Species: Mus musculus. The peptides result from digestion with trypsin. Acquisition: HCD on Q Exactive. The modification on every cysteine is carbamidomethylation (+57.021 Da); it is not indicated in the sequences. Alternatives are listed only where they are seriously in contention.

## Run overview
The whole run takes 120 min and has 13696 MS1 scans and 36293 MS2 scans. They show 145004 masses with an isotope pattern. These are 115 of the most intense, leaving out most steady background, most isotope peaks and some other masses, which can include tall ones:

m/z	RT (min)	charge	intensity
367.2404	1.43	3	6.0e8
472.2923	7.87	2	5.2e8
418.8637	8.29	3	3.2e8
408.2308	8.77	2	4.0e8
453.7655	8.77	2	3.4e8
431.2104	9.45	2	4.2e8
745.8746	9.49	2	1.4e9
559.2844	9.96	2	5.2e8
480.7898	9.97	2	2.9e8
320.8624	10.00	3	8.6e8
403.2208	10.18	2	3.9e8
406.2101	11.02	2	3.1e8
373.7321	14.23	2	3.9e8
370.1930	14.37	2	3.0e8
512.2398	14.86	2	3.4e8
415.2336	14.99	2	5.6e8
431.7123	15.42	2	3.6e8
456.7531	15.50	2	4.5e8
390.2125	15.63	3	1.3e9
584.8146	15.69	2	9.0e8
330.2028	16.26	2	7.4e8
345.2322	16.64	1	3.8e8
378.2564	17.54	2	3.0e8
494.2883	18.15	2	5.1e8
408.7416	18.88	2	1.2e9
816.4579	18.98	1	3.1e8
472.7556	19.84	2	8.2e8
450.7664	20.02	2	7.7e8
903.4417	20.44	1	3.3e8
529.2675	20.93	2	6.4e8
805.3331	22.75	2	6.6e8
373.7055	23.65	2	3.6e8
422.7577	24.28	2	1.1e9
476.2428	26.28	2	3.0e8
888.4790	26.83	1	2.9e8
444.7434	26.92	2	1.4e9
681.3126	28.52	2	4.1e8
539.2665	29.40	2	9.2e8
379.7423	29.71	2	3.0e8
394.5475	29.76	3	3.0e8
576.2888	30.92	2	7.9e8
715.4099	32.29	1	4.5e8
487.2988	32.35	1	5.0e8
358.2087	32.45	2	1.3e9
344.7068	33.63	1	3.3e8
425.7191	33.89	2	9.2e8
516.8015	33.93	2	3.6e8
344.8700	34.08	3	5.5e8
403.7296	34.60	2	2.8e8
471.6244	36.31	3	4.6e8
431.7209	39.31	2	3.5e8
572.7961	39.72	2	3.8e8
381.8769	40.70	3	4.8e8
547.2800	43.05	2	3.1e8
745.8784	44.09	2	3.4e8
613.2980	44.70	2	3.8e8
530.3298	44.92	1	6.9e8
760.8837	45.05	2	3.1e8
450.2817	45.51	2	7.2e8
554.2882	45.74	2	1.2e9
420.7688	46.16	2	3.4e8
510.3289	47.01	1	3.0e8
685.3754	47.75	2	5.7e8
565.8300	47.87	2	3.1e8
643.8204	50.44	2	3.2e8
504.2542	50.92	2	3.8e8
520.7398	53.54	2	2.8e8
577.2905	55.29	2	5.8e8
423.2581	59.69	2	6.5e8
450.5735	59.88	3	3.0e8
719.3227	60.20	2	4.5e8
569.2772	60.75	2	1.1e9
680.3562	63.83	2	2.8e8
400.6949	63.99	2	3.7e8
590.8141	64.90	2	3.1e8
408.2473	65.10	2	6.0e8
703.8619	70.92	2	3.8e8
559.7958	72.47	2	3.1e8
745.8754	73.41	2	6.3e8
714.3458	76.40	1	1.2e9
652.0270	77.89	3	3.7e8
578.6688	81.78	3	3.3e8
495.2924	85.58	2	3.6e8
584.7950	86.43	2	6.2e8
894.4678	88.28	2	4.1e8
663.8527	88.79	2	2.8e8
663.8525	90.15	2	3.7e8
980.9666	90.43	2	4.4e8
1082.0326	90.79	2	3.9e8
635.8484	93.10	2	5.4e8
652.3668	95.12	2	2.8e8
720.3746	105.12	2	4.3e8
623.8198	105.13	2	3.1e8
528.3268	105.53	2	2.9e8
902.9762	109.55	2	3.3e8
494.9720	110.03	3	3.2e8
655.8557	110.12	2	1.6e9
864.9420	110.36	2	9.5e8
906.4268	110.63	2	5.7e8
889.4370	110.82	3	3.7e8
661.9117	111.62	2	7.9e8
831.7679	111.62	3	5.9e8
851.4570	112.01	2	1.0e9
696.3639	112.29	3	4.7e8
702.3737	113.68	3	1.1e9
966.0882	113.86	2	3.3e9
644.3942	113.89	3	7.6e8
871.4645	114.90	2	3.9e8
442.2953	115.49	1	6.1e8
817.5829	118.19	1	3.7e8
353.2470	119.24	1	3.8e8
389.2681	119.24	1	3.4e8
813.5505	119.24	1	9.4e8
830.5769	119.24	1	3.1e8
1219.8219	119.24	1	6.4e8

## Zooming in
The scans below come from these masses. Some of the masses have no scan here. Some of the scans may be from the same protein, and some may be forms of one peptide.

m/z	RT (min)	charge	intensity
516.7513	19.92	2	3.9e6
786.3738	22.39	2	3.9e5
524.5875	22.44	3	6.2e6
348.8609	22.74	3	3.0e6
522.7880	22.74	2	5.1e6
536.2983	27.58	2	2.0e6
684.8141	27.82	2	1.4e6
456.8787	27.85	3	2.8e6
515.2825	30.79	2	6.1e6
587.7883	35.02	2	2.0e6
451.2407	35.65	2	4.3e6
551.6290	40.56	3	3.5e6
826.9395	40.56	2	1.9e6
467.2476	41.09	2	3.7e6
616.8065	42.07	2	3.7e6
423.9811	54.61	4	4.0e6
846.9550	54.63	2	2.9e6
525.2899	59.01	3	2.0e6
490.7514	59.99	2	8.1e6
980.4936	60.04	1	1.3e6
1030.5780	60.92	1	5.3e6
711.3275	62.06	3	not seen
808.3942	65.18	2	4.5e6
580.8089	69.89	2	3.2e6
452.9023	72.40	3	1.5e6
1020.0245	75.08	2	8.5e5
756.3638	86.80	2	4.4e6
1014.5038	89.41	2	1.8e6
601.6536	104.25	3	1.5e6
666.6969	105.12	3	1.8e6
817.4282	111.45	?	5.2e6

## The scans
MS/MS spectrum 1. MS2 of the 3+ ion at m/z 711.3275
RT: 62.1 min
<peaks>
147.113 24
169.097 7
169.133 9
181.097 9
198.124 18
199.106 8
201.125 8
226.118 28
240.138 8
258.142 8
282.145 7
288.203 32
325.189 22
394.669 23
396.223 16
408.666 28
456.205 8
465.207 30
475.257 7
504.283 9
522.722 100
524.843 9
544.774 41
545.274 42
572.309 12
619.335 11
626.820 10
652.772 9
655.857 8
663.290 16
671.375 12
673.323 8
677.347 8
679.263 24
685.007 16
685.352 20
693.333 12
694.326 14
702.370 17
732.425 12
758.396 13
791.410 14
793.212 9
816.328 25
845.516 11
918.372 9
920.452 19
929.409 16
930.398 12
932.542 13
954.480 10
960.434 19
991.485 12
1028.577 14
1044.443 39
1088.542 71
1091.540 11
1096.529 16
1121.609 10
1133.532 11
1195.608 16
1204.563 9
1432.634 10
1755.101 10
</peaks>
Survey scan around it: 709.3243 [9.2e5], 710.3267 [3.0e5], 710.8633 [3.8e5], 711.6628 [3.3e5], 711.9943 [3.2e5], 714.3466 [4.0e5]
First choice: DERYDHLDPAEMERVEK
Confidence: 99%
From: Heat shock 70 kDa protein 4L (Hspa4l, P48722)
Matched peaks:
b8 2+: 522.72
y9: 1088.54
y9 2+ 13C: 545.27
y9 2+: 544.77
b8: 1044.44
b7 2+: 465.21
b6 2+: 408.67
b6: 816.33
b5: 679.26
y1: 147.11
y7: 920.45
b7: 929.41
y6: 791.41
y8: 991.49
b7-H2O 2+: 456.21
y2-H2O: 258.14
int PA: 169.10

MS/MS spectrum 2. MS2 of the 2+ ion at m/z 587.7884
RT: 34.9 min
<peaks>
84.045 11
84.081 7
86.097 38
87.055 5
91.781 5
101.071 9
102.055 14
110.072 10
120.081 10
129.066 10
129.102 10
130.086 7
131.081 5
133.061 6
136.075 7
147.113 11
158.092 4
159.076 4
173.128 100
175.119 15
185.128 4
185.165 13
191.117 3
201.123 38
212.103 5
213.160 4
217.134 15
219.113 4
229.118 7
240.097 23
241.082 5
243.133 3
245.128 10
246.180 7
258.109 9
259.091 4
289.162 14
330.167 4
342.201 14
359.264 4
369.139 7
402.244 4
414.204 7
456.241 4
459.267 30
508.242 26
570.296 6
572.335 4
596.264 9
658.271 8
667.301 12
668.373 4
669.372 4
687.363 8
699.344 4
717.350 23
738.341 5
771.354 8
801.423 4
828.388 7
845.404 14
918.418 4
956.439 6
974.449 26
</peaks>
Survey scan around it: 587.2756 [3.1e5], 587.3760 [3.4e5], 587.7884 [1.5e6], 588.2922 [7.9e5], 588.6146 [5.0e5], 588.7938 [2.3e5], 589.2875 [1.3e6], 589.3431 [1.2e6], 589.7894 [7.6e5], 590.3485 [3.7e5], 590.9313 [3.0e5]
First choice: SIEQEEGLNR
Confidence: 99%
From: Syntaxin-1B (Stx1b, P61264) (or a close relative)
Matched peaks:
a2: 173.13
b2: 201.12
L/I immonium: 86.10
y4: 459.27
y8: 974.45
y6: 717.35
int EQ-H2O: 240.10
y1: 175.12
y7: 845.40
E immonium: 102.06
y2: 289.16
E-H2O immonium: 84.05
int EQ: 258.11
Q immonium: 101.07
y7-H2O 2+: 414.20
y7-NH3: 828.39
y5-H2O: 570.30
y8-H2O: 956.44
int EE-H2O: 241.08
N immonium: 87.06
y1-NH3: 158.09
y6-H2O: 699.34
y3: 402.24
b3: 330.17
int EE: 259.09
int IE: 243.13

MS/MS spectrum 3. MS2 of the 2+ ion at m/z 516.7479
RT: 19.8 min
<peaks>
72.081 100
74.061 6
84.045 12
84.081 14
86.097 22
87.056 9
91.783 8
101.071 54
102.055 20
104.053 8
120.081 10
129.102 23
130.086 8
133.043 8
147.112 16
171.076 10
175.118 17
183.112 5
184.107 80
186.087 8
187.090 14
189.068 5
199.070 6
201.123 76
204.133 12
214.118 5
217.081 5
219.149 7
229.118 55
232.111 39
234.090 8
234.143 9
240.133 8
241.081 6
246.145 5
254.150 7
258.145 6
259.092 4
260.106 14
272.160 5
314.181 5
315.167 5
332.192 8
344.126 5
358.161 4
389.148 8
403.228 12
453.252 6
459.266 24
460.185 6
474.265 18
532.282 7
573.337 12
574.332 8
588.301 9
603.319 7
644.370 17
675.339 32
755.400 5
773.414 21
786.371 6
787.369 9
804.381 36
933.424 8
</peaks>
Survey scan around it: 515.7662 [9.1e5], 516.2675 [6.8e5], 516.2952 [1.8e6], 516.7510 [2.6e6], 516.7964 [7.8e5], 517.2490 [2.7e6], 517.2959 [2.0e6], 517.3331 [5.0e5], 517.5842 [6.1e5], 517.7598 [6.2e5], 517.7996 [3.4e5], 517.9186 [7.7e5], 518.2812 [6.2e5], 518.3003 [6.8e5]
First choice: VEESEGNLR
Confidence: 90%
From: Rootletin (Crocc, Q8CJ40)
Matched peaks:
V immonium: 72.08
a2: 201.12
b2: 229.12
y7: 804.38
y6: 675.34
y4: 459.27
L/I immonium: 86.10
E immonium: 102.06
y1: 175.12
E-H2O immonium: 84.05
N immonium: 87.06
y8: 933.42
y7-H2O: 786.37
b3: 358.16

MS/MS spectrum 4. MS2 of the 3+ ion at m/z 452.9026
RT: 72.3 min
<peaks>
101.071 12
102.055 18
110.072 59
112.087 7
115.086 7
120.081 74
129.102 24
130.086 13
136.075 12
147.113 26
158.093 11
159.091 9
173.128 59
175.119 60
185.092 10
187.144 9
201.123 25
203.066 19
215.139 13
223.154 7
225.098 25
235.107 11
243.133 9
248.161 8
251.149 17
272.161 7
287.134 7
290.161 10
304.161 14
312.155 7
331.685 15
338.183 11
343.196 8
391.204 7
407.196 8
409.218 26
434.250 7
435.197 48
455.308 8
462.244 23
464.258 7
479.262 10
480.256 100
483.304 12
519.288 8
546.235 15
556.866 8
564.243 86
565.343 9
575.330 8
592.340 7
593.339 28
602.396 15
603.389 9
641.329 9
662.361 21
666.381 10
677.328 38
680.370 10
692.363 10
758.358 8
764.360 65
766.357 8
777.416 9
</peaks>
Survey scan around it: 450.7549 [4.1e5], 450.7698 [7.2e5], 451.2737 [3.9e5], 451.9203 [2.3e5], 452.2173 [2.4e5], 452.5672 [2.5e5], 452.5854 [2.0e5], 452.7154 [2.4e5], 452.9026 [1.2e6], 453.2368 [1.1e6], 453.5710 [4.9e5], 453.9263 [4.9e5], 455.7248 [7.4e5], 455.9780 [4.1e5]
First choice: HSLAAISLEMER
Confidence: 99%
From: Rootletin (Crocc, Q8CJ40)
Matched peaks:
b5: 480.26
y4: 564.24
y6: 764.36
y1: 175.12
int SL-CO: 173.13
H immonium: 110.07
y3: 435.20
y5: 677.33
b6: 593.34
b4: 409.22
b2: 225.10
int SL: 201.12
b5-H2O: 462.24
b7-H2O: 662.36
E immonium: 102.06
b7-H2O 2+: 331.69
y4-H2O: 546.24
y2: 304.16
int LE-CO: 215.14
y1-NH3: 158.09
b3: 338.18
b7: 680.37
a6: 565.34
int LE: 243.13
int SLAA: 343.20
b6-H2O: 575.33
b4-H2O: 391.20
R-NH3 immonium: 112.09
y2-NH3: 287.13
int SLA: 272.16

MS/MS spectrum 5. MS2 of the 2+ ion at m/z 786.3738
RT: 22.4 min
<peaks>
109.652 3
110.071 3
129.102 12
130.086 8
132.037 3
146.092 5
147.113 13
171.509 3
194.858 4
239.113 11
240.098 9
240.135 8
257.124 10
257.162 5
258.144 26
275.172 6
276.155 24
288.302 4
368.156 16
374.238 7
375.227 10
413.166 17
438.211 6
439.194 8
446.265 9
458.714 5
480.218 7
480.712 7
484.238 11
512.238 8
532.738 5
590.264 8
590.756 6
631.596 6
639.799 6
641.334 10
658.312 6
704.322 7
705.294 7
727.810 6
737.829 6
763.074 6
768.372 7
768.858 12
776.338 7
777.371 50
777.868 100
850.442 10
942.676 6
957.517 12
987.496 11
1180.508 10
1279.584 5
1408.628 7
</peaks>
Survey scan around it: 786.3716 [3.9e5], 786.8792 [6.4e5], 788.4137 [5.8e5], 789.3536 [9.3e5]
First choice: QQQAEHATTMAVEK
Confidence: 90%
From: Rootletin (Crocc, Q8CJ40)
Matched peaks:
prec-NH3 2+: 777.87
prec-H2O 2+: 777.37
y2-H2O: 258.14
y2: 276.16
b3-NH3: 368.16
y1: 147.11
y1-H2O: 129.10
y9: 987.50
b2-H2O: 239.11
b2: 257.12
y3: 375.23
y8: 850.44
b11-NH3: 1180.51
b2-NH3: 240.10
y4: 446.27
b11-H2O 2+: 590.26
y1-NH3: 130.09
b4-NH3: 439.19
b13-NH3: 1408.63
b7-NH3: 776.34
b6-NH3: 705.29
b6-H2O: 704.32
b4-H2O: 438.21
y12 2+: 658.31
b11-NH3 2+: 590.76
b12-H2O 2+: 639.80
b12-NH3: 1279.58
H immonium: 110.07

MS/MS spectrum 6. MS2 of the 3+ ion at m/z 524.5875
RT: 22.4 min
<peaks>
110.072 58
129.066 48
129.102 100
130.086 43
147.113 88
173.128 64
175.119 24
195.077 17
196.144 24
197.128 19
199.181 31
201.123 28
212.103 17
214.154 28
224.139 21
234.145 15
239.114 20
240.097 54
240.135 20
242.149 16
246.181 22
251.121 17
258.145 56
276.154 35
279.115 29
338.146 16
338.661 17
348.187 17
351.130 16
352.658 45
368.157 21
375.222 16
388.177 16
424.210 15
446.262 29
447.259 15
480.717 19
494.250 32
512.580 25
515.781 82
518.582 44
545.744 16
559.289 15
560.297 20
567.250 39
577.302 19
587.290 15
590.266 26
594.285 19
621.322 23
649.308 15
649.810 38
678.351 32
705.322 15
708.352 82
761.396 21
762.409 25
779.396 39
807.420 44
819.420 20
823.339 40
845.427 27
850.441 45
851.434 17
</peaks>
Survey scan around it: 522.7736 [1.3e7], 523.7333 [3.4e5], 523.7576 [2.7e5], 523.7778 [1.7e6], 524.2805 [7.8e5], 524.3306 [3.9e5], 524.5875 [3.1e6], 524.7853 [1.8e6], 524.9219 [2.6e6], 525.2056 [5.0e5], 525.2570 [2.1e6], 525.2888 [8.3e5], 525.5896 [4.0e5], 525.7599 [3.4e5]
Same neutral mass as scan 5, at another charge and at about the same time. The peaks in common include scan 5's y1, y2, y3, y4 and y8.
First choice: QQQAEHATTMAVEK
Confidence: 99%
From: Rootletin (Crocc, Q8CJ40)
Matched peaks:
y1-H2O: 129.10
y1: 147.11
H immonium: 110.07
y2-H2O: 258.15
b2-NH3: 240.10
b6-H2O 2+: 352.66
y8: 850.44
prec-H2O 3+: 518.58
y1-NH3: 130.09
y7: 779.40
b5-H2O: 567.25
y12-NH3 2+: 649.81
y2: 276.15
y9 2+: 494.25
y6: 678.35
y4: 446.26
b11-H2O 2+: 590.27
b3-NH3: 368.16
y7-H2O: 761.40
b2-H2O: 239.11
y5: 577.30
y11 2+: 594.29
b7-H2O 2+: 388.18
int AEH: 338.15
y3: 375.22
y12-H2O 2+: 649.31
y5-H2O: 559.29
Probably mixed in: QLVSSSVNSK, 2+, precursor 524.79. Ions: y2 234.15, b2 242.15, y3 348.19, y4 447.26, y6 621.32, y7 708.35, y8 807.42

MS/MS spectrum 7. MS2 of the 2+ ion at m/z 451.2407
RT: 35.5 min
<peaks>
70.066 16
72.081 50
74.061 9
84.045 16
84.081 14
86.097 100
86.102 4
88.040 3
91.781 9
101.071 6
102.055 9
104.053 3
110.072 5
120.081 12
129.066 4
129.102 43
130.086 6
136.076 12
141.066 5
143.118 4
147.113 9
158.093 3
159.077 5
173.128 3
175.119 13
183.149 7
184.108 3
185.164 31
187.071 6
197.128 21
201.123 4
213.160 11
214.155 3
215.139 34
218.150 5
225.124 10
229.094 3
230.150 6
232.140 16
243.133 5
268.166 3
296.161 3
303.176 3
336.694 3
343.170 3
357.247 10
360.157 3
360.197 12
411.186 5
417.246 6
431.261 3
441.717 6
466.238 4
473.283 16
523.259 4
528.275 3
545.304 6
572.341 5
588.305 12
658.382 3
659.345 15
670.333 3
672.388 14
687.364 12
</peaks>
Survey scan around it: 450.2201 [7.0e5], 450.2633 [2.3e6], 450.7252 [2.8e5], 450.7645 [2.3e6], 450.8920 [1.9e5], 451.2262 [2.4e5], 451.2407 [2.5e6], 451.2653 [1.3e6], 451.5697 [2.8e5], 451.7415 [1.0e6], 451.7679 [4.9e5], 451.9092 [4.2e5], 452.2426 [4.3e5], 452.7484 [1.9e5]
First choice: ELADLQGR
Confidence: 99%
From: Rootletin (Crocc, Q8CJ40)
Matched peaks:
L/I immonium: 86.10
a2: 215.14
y2: 232.14
y4: 473.28
E-H2O immonium: 84.05
y6: 659.35
y1: 175.12
y3: 360.20
y5: 588.31
b2-H2O: 225.12
a1: 102.06
Q immonium: 101.07
b4-H2O: 411.19
b2: 243.13
b3-H2O: 296.16
b6: 670.33
y1-NH3: 158.09
D immonium: 88.04
y3-NH3: 343.17

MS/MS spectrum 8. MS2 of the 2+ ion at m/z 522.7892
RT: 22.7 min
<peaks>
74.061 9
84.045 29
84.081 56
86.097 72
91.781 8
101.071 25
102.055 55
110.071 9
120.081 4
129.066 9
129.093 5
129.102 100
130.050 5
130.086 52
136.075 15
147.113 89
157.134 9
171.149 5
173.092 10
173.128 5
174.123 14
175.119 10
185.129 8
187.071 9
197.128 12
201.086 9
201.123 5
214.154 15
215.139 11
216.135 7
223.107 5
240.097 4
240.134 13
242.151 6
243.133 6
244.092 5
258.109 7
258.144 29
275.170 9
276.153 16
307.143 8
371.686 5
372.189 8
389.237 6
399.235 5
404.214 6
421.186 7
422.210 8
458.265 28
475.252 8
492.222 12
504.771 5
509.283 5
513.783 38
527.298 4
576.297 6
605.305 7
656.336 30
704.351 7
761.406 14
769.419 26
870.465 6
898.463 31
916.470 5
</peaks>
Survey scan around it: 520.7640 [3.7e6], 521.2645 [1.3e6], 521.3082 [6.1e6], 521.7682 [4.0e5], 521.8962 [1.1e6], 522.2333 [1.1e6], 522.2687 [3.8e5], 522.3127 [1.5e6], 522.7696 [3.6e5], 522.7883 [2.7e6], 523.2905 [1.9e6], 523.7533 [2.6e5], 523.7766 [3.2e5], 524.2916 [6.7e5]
First choice: ELRQELEK
Confidence: 99%
From: Rootletin (Crocc, Q8CJ40)
Matched peaks:
y1-H2O: 129.10
y1: 147.11
L/I immonium: 86.10
K-NH3 immonium: 84.08
a1: 102.06
y1-NH3: 130.09
prec-H2O 2+: 513.78
b7: 898.46
b5: 656.34
y2-H2O: 258.14
E-H2O immonium: 84.05
y7 2+: 458.27
b6: 769.42
Q immonium: 101.07
y2: 276.15
a2: 215.14
int QE: 258.11
y3: 389.24
b2: 243.13
a7: 870.47
b4-H2O: 509.28
b3: 399.24
b4: 527.30
int QE-H2O: 240.10

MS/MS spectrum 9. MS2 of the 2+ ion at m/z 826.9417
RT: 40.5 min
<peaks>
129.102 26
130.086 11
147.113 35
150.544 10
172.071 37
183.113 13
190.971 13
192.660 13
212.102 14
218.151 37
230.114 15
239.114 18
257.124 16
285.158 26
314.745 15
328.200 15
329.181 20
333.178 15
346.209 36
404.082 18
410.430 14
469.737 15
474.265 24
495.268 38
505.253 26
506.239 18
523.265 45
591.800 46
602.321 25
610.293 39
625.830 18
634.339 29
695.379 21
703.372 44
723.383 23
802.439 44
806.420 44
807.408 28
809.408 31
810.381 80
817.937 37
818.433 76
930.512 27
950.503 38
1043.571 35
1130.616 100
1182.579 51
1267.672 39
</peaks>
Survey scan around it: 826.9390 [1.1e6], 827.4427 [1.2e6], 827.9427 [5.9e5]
First choice: GNLTHSLQVTQQQAK
Confidence: 99%
From: Rootletin (Crocc, Q8CJ40)
Matched peaks:
y10: 1130.62
prec-NH3 2+: 818.43
b5: 523.27
y6: 703.37
y7: 802.44
y11: 1267.67
b6: 610.29
a5: 495.27
b9: 950.50
prec-H2O 2+: 817.94
y2: 218.15
b2: 172.07
y3: 346.21
y1: 147.11
y9: 1043.57
y11 2+: 634.34
b3: 285.16
y1-H2O: 129.10
b5-H2O: 505.25
y5: 602.32
y4: 474.27
b7: 723.38
a7: 695.38
y3-NH3: 329.18
b5-NH3: 506.24
y11-NH3 2+: 625.83
int TH: 239.11
int QQ: 257.12
y3-H2O: 328.20
int TQ: 230.11
int TQ-H2O: 212.10
y1-NH3: 130.09

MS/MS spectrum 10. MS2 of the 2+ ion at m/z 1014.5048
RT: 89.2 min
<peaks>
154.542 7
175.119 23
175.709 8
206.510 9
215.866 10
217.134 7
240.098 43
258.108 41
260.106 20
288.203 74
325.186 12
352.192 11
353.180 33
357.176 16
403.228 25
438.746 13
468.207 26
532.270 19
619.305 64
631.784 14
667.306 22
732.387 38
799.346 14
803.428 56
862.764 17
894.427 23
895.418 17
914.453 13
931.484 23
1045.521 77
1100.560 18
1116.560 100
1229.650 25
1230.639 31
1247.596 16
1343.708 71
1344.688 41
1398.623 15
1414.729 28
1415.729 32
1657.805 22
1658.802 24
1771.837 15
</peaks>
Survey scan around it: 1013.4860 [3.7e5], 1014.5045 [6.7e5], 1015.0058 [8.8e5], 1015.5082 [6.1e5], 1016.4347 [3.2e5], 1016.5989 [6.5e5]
First choice: EQLDQANLANQALSEDIR
Confidence: 99%
From: Rootletin (Crocc, Q8CJ40)
Matched peaks:
y10: 1116.56
y9: 1045.52
y2: 288.20
y12: 1343.71
y5: 619.31
y7: 803.43
b2-H2O: 240.10
b2: 258.11
y6: 732.39
b3-H2O: 353.18
y13 13C: 1415.73
y13: 1414.73
b4-H2O: 468.21
y3: 403.23
y11: 1229.65
y15 13C: 1658.80
y8: 931.48
b8-H2O: 894.43
y1: 175.12
y15: 1657.81
b6-H2O: 667.31
y4: 532.27
b8-NH3: 895.42
int QLD: 357.18
b7: 799.35
y8-NH3: 914.45

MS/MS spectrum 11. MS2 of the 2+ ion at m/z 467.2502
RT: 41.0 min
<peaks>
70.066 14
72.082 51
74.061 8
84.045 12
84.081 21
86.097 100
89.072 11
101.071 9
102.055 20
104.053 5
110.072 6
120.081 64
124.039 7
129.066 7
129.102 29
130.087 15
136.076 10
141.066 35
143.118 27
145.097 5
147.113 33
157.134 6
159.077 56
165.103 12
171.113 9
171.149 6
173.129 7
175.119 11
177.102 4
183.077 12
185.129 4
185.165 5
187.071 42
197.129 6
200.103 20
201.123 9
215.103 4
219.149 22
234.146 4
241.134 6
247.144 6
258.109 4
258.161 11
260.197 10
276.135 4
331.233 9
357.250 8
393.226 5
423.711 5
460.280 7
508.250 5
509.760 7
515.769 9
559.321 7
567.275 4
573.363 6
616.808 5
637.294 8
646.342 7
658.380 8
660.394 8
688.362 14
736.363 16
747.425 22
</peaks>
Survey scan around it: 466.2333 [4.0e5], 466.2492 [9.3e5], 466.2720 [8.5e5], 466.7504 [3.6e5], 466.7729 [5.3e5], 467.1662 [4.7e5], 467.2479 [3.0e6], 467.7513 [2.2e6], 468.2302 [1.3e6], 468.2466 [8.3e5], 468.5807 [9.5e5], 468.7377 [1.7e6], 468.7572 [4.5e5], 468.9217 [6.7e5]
First choice: GESSLEALK
Confidence: 99%
From: Rootletin (Crocc, Q8CJ40)
Matched peaks:
L/I immonium: 86.10
a2: 159.08
b2: 187.07
y1: 147.11
y1-H2O: 129.10
y7: 747.43
K-NH3 immonium: 84.08
E immonium: 102.06
y1-NH3: 130.09
E-H2O immonium: 84.05
y2: 260.20
y3: 331.23
y6: 660.39
y4: 460.28
y5: 573.36

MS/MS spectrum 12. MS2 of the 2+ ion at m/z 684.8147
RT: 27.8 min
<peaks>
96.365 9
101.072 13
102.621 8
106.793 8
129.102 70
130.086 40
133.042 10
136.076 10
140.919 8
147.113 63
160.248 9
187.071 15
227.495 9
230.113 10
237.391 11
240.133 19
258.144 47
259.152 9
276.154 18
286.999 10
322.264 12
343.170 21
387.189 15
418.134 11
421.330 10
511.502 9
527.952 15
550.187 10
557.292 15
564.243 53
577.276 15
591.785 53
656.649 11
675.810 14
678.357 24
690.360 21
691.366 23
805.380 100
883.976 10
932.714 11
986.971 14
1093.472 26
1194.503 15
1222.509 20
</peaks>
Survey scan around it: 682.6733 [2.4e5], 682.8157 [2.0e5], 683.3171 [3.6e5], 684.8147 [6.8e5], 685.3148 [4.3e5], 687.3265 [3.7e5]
First choice: ADRYALDCQEK
Confidence: 99%
From: Regulator of G-protein signaling 9 (Rgs9, O54828)
Matched peaks:
b7: 805.38
y1-H2O: 129.10
y1: 147.11
y4: 564.24
y9 2+: 591.79
y2-H2O: 258.14
y1-NH3: 130.09
b9: 1093.47
b3: 343.17
b6: 690.36
b10: 1222.51
y2: 276.15
b2: 187.07
y3-NH3: 387.19
b5: 577.28
prec-H2O 2+: 675.81
Q immonium: 101.07
C(cam) immonium: 133.04
Y immonium: 136.08

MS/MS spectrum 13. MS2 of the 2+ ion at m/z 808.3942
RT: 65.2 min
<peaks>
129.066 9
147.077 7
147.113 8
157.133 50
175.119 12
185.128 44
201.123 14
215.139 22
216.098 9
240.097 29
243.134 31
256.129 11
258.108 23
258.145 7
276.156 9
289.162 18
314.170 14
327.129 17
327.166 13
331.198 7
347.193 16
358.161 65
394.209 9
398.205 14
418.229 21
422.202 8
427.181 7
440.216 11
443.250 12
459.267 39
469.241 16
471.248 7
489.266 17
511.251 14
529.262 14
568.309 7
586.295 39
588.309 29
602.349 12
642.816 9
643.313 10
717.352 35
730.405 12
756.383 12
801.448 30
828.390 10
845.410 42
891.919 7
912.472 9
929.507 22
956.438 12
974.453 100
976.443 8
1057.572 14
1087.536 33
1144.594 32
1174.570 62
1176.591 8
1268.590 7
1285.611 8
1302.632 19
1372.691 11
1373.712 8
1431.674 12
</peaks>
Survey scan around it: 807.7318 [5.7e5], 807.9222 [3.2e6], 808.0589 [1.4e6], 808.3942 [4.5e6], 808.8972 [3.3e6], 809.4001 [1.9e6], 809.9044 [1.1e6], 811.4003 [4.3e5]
Against scan 2, the neutral mass is about 441.21 Da heavier. Shared peaks include scan 2's y1, y2, y4, y6, y7 and y8.
First choice: AIEQSIEQEEGLNR
Confidence: 90%
From: Syntaxin-1B (Stx1b, P61264)
Matched peaks:
y8: 974.45
y10: 1174.57
a2: 157.13
b2: 185.13
y7: 845.41
y4: 459.27
y6: 717.35
y9: 1087.54
int EQ-H2O: 240.10
y5: 588.31
int EQ: 258.11
y11: 1302.63
y2: 289.16
b3: 314.17
b5-H2O: 511.25
int SI: 201.12
b5: 529.26
y1: 175.12
y12: 1431.67
y8-H2O: 956.44
y7-NH3: 828.39
y11-H2O 2+ 13C: 643.31
y11-H2O 2+: 642.82
int QS: 216.10
y11-NH3: 1285.61
Probably mixed in: IEDLSQQAQLAAAEK, 2+, precursor 807.92. Ions: y1 147.11, b2 243.13, y2 276.16, y3 347.19, b3 358.16, y4 418.23, b4 471.25, y5 489.27, y6 602.35, y7 730.41, y8 801.45, y9 929.51, y11 1144.59

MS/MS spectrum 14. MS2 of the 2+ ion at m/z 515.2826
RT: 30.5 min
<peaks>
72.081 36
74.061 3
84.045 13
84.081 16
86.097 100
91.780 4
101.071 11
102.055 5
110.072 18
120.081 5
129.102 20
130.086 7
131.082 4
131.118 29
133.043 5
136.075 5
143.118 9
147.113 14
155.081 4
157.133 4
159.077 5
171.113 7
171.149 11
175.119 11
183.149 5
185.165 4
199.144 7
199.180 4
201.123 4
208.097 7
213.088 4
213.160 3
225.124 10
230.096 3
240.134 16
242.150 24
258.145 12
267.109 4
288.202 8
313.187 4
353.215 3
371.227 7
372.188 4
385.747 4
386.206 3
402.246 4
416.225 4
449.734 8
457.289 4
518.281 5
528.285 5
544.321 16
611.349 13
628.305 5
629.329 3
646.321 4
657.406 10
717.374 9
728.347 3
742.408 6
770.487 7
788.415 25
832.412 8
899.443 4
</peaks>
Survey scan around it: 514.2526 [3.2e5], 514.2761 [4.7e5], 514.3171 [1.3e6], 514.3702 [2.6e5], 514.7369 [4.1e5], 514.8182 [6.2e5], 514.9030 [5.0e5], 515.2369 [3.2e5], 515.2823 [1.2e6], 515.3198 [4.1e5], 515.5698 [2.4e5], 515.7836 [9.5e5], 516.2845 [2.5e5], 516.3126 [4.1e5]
First choice: LQAAQEELK
Confidence: 99%
From: Rootletin (Crocc, Q8CJ40)
Matched peaks:
L/I immonium: 86.10
y7: 788.42
b2: 242.15
y1-H2O: 129.10
K-NH3 immonium: 84.08
y1: 147.11
E-H2O immonium: 84.05
Q immonium: 101.07
b2-NH3: 225.12
y6: 717.37
y8-H2O 2+: 449.73
y1-NH3: 130.09
y3-H2O: 371.23
E immonium: 102.06
y4: 518.28
b3: 313.19
y8-NH3: 899.44

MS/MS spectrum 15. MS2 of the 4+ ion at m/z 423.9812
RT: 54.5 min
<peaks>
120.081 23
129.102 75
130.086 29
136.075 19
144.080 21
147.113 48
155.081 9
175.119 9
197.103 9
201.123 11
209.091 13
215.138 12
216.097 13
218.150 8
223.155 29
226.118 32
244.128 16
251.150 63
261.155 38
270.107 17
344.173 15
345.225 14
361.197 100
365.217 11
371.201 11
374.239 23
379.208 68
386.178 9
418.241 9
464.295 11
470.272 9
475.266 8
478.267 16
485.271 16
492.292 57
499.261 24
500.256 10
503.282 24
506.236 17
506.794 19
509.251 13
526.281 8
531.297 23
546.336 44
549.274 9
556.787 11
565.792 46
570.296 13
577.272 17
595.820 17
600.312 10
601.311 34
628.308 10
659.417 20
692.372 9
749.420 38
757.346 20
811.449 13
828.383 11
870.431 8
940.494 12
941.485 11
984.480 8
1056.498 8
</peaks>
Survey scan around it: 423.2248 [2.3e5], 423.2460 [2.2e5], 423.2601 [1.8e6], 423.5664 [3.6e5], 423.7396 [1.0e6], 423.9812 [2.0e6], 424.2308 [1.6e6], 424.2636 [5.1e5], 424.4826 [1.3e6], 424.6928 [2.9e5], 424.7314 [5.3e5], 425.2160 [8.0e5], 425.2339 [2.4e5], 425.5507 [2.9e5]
First choice: GRYEASQELLGSVRK
Confidence: 90%
From: Rootletin (Crocc, Q8CJ40)
Matched peaks:
y1-H2O: 129.10
y1: 147.11
y5: 546.34
y1-NH3: 130.09
y6: 659.42
Y immonium: 136.08
y9-NH3 2+: 506.79
b5: 577.27
b4: 506.24
a5: 549.27
b2-NH3: 197.10

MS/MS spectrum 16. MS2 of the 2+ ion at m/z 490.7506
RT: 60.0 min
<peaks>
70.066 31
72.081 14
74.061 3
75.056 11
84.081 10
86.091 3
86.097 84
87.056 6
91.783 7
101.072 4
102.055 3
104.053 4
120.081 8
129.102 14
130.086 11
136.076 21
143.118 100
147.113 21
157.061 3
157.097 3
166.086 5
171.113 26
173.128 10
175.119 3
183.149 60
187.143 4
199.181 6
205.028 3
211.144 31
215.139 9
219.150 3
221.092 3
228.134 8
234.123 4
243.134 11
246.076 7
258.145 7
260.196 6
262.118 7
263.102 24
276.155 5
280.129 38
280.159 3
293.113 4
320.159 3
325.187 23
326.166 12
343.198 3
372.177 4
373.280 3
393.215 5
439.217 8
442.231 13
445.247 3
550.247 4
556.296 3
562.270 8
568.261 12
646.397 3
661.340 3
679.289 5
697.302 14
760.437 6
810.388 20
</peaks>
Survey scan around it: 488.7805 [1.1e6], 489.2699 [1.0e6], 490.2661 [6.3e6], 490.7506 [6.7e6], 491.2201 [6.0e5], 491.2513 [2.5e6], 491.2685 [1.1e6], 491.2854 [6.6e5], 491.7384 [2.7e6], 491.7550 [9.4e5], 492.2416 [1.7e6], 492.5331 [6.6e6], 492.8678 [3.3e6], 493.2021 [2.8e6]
First choice: GILEEYEK
Confidence: 99%
From: Regulator of G-protein signaling 9 (Rgs9, O54828)
Matched peaks:
a2: 143.12
L/I immonium: 86.10
b2: 171.11
y1: 147.11
Y immonium: 136.08
y6: 810.39
y5: 697.30
y1-H2O: 129.10
y4: 568.26
y1-NH3: 130.09
int LE: 243.13
K-NH3 immonium: 84.08
int LE-CO: 215.14
y3: 439.22
y2-H2O: 258.15
y5-H2O: 679.29
y2: 276.16
int LEE: 372.18
y4-H2O: 550.25
int EY: 293.11
E immonium: 102.06

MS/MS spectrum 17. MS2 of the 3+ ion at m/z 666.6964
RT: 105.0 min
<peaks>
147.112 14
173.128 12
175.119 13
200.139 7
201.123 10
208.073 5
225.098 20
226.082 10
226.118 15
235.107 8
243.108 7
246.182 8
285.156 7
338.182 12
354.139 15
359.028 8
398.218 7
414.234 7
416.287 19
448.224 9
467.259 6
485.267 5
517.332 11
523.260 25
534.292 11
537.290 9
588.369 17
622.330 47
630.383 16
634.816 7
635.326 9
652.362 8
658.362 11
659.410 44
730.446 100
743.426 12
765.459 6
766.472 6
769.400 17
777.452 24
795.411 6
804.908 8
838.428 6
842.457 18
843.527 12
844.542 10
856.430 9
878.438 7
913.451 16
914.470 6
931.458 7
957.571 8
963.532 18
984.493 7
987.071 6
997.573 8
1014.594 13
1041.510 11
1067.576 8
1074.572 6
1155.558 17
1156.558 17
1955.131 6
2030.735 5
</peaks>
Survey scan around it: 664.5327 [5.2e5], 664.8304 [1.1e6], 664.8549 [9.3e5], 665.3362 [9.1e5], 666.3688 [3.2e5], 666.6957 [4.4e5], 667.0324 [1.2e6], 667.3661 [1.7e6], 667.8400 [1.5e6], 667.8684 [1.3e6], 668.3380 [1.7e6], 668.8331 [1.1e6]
First choice: no reliable match

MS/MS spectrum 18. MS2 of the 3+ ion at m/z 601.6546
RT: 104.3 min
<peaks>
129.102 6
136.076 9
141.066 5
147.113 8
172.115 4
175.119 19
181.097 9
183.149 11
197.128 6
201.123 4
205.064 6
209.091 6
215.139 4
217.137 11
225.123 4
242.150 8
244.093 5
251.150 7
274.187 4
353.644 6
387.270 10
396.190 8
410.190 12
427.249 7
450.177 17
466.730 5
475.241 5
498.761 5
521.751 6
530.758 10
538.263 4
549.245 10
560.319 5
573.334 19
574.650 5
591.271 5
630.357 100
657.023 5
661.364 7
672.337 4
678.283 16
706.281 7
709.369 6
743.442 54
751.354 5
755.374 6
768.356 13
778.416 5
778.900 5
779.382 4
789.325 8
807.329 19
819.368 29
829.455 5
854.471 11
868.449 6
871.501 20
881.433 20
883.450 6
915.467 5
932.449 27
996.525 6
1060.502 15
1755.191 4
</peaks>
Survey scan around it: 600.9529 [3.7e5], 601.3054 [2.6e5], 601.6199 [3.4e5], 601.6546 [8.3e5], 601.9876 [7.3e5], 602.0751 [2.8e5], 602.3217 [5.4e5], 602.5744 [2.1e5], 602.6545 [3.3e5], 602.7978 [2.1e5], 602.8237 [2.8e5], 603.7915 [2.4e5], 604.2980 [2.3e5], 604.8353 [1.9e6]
First choice: M[+15.9949]GTERDLLQLGGELVR
Confidence: 99%
From: Rootletin (Crocc, Q8CJ40)
Matched peaks:
y6: 630.36
y7: 743.44
b7: 819.37
b8: 932.45
y8: 871.50
y1: 175.12
y5: 573.33
a6: 678.28
b9: 1060.50
b7 2+: 410.19
y8-NH3: 854.47
y3: 387.27
b9 2+: 530.76
int LQ: 242.15
y8-H2O 2+: 427.25
b6: 706.28
b9-H2O 2+: 521.75
b2: 205.06
b8-CH4SO: 868.45
b6 2+: 353.64
int GGE: 244.09
b8 2+: 466.73
b2-CH4SO: 141.07
y2: 274.19

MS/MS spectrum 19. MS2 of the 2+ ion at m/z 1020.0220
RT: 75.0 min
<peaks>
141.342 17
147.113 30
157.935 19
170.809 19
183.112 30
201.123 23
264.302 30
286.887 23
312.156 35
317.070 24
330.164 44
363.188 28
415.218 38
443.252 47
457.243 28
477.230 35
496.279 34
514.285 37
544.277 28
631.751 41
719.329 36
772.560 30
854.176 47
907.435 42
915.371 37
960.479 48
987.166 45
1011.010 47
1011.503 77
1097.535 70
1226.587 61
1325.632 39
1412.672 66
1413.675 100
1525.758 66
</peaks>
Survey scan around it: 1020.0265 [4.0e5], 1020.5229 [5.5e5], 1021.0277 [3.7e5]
First choice: VTELALSVEHLQNQNSEK
Confidence: 99%
From: Rootletin (Crocc, Q8CJ40)
Matched peaks:
y12 13C: 1413.68
prec-NH3 2+: 1011.50
y9: 1097.54
y13: 1525.76
y12: 1412.67
y10: 1226.59
y8: 960.48
b4: 443.25
prec-H2O 2+: 1011.01
b3: 330.16
y11: 1325.63
int TELA: 415.22
b5: 514.29
y6: 719.33
b3-H2O: 312.16
y4: 477.23
b5-H2O: 496.28
b2-H2O: 183.11
y1: 147.11
y3: 363.19
b2: 201.12

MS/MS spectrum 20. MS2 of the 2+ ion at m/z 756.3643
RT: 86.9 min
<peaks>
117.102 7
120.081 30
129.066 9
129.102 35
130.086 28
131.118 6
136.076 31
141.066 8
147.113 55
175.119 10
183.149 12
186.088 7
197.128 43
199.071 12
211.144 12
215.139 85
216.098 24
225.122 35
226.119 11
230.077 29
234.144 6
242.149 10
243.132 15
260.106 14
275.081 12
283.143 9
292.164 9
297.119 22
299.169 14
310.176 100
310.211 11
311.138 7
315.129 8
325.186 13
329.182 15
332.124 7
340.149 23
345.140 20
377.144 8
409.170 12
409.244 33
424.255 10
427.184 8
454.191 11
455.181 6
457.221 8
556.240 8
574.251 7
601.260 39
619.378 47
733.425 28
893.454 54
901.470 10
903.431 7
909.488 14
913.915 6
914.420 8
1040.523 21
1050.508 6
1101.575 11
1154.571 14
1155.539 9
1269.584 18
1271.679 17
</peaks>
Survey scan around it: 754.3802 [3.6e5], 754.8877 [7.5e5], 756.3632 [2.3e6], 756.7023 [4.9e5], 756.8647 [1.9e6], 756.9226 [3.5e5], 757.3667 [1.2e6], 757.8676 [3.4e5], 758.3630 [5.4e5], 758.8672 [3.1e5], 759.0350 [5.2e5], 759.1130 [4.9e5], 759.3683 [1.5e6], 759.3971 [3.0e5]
First choice: ELDNFCNPIVYK
Confidence: 99%
From: Heat shock 70 kDa protein 4L (Hspa4l, P48722)
Matched peaks:
y2: 310.18
a2: 215.14
y1: 147.11
y7: 893.45
y5: 619.38
b5-H2O: 601.26
y1-H2O: 129.10
b2-H2O: 225.12
y3: 409.24
Y immonium: 136.08
F immonium: 120.08
int DN: 230.08
y1-NH3: 130.09
y6: 733.43
b3-H2O: 340.15
y8: 1040.52
y10: 1269.58
b2: 243.13
y9: 1154.57
int NPI: 325.19
int PI: 211.14
int CN: 275.08
int PI-CO: 183.15
int PIV: 310.21
b4-H2O: 454.19
int NPIV: 424.26
y2-H2O: 292.16
int DNF: 377.14
b4-NH3: 455.18

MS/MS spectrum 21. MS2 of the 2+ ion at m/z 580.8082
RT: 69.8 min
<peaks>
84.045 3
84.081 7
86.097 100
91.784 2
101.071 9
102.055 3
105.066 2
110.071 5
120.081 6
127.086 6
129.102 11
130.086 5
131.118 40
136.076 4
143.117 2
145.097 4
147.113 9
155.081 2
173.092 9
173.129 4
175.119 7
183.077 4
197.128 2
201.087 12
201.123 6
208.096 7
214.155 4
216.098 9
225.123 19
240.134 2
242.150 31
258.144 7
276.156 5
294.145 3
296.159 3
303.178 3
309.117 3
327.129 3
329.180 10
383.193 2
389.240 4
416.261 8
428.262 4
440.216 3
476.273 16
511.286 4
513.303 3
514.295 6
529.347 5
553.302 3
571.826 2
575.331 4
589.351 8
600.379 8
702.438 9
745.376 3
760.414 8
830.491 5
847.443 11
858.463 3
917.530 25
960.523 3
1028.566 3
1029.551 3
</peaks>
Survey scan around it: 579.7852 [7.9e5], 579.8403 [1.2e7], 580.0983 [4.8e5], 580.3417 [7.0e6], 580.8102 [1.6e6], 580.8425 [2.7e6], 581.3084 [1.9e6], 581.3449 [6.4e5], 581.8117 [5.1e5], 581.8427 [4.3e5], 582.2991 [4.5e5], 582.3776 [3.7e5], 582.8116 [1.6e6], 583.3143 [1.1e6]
First choice: EALSCAILQR
Confidence: 99%
From: Rootletin (Crocc, Q8CJ40)
Matched peaks:
L/I immonium: 86.10
b2: 201.09
y7: 847.44
Q immonium: 101.07
a2: 173.09
y3: 416.26
y5: 600.38
y6: 760.41
y1: 175.12
y4: 529.35
b2-H2O: 183.08
E-H2O immonium: 84.05
a1: 102.06
y8: 960.52
y2: 303.18
b3-H2O: 296.16
b4-H2O: 383.19
Probably mixed in: LQSQLLSIEK, 2+, precursor 579.84. Ions: y1 147.11, b2 242.15, y2 276.16, b3 329.18, y3 389.24, y4 476.27, y5 589.35, y6 702.44, y7 830.49, y8 917.53

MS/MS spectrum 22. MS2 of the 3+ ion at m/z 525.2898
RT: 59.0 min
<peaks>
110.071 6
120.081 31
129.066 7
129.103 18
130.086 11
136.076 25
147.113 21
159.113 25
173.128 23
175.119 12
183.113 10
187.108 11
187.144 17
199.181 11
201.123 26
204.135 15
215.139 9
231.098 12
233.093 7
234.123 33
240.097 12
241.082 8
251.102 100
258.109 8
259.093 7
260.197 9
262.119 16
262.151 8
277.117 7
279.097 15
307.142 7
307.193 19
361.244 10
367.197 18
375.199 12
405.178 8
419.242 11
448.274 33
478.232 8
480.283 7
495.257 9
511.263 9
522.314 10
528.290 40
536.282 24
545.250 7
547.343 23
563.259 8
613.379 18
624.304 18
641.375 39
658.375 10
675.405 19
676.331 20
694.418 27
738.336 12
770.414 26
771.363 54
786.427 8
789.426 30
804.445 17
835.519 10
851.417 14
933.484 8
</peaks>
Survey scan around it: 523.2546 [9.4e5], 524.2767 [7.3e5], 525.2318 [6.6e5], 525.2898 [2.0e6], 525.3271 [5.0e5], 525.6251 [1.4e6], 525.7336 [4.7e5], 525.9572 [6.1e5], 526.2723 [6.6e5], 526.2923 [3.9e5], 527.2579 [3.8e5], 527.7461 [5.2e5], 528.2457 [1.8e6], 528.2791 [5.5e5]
First choice: QRVSGLEEQVSTLK
Confidence: 99%
From: Rootletin (Crocc, Q8CJ40)
Matched peaks:
b5: 528.29
b6: 641.38
y4: 448.27
b7: 770.41
y5: 547.34
y1: 147.11
y6: 675.41
y1-H2O: 129.10
a6: 613.38
y7: 804.45
y1-NH3: 130.09
y3: 361.24
y6-NH3: 658.38
y2: 260.20
b5-NH3: 511.26
y7-H2O: 786.43
y8: 933.48

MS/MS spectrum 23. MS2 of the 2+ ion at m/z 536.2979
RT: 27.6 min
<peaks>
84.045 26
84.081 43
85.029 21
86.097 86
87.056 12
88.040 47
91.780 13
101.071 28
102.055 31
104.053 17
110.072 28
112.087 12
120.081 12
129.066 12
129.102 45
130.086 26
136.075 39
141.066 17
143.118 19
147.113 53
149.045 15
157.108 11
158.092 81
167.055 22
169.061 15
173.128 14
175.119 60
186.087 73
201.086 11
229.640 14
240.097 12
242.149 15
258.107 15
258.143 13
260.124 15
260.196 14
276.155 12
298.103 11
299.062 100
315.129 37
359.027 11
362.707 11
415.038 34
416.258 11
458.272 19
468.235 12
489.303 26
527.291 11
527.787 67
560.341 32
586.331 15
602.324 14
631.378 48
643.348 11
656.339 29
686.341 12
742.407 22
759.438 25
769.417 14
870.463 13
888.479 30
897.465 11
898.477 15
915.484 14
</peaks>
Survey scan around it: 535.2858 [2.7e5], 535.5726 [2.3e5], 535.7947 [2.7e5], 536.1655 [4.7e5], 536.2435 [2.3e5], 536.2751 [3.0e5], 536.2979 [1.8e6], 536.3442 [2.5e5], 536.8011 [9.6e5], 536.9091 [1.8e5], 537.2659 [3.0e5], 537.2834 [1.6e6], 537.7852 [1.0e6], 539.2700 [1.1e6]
First choice: RALEGELQR
Confidence: 99%
From: Rootletin (Crocc, Q8CJ40)
Matched peaks:
L/I immonium: 86.10
y1-NH3: 158.09
prec-NH3 2+: 527.79
y1: 175.12
E immonium: 102.06
b6: 656.34
Q immonium: 101.07
E-H2O immonium: 84.05
y5: 602.32
b7: 769.42
y8: 915.48
R-NH3 immonium: 112.09
b8: 897.47
y3: 416.26
y1-H2O: 157.11
b5: 527.29
Probably mixed in: NAEQAATQLK, 2+, precursor 537.28. Ions: y1 147.11, b2 186.09, y2 260.20, b3 315.13, y4 489.30, y5 560.34, y6 631.38, y8 888.48

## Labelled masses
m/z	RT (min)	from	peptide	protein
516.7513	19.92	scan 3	VEESEGNLR	Crocc
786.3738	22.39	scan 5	QQQAEHATTMAVEK	Crocc
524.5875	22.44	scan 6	QQQAEHATTMAVEK	Crocc
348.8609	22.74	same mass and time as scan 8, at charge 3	ELRQELEK	Crocc
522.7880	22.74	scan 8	ELRQELEK	Crocc
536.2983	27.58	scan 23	RALEGELQR	Crocc
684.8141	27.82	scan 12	ADRYALDCQEK	Rgs9
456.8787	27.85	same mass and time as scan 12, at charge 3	ADRYALDCQEK	Rgs9
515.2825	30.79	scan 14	LQAAQEELK	Crocc
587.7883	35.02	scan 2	SIEQEEGLNR	Stx1b (or a close relative)
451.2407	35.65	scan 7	ELADLQGR	Crocc
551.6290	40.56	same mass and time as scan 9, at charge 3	GNLTHSLQVTQQQAK	Crocc
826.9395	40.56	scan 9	GNLTHSLQVTQQQAK	Crocc
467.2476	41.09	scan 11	GESSLEALK	Crocc
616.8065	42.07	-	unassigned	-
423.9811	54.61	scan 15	GRYEASQELLGSVRK	Crocc
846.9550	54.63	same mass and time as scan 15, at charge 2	GRYEASQELLGSVRK	Crocc
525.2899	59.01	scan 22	QRVSGLEEQVSTLK	Crocc
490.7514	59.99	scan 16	GILEEYEK	Rgs9
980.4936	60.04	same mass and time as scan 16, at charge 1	GILEEYEK	Rgs9
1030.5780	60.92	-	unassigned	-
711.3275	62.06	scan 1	DERYDHLDPAEMERVEK	Hspa4l
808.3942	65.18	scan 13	AIEQSIEQEEGLNR	Stx1b
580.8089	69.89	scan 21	EALSCAILQR	Crocc
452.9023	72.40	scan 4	HSLAAISLEMER	Crocc
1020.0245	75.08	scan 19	VTELALSVEHLQNQNSEK	Crocc
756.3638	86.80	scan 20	ELDNFCNPIVYK	Hspa4l
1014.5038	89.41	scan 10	EQLDQANLANQALSEDIR	Crocc
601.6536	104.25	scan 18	M[+15.9949]GTERDLLQLGGELVR	Crocc
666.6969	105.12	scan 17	unassigned	-
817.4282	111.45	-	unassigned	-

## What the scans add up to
- Scans 1 and 20: 2 peptides of Heat shock 70 kDa protein 4L (Hspa4l, P48722). These scans cover residues 723-739 and 777-788 of its 838 residues.
- Scans 2 and 13: 2 peptides of Syntaxin-1B (Stx1b, P61264). These scans cover residues 94-107 of its 288 residues. 1 of the peptides could also come from a close relative.
- Scans 3, 4, 5, 6, 7, 8, 9, 10, 11, 14, 15, 18, 19, 21, 22 and 23: 15 peptides of Rootletin (Crocc, Q8CJ40). These scans cover residues 243-260, 317-332, 401-418, 541-555, 607-638, 688-697, 774-787, 1084-1095, 1303-1310, 1335-1343, 1652-1660, 1710-1718 and 1973-1986 of its 2009 residues.
- Scans 12 and 16: 2 peptides of Regulator of G-protein signaling 9 (Rgs9, O54828). These scans cover residues 134-141 and 175-185 of its 675 residues.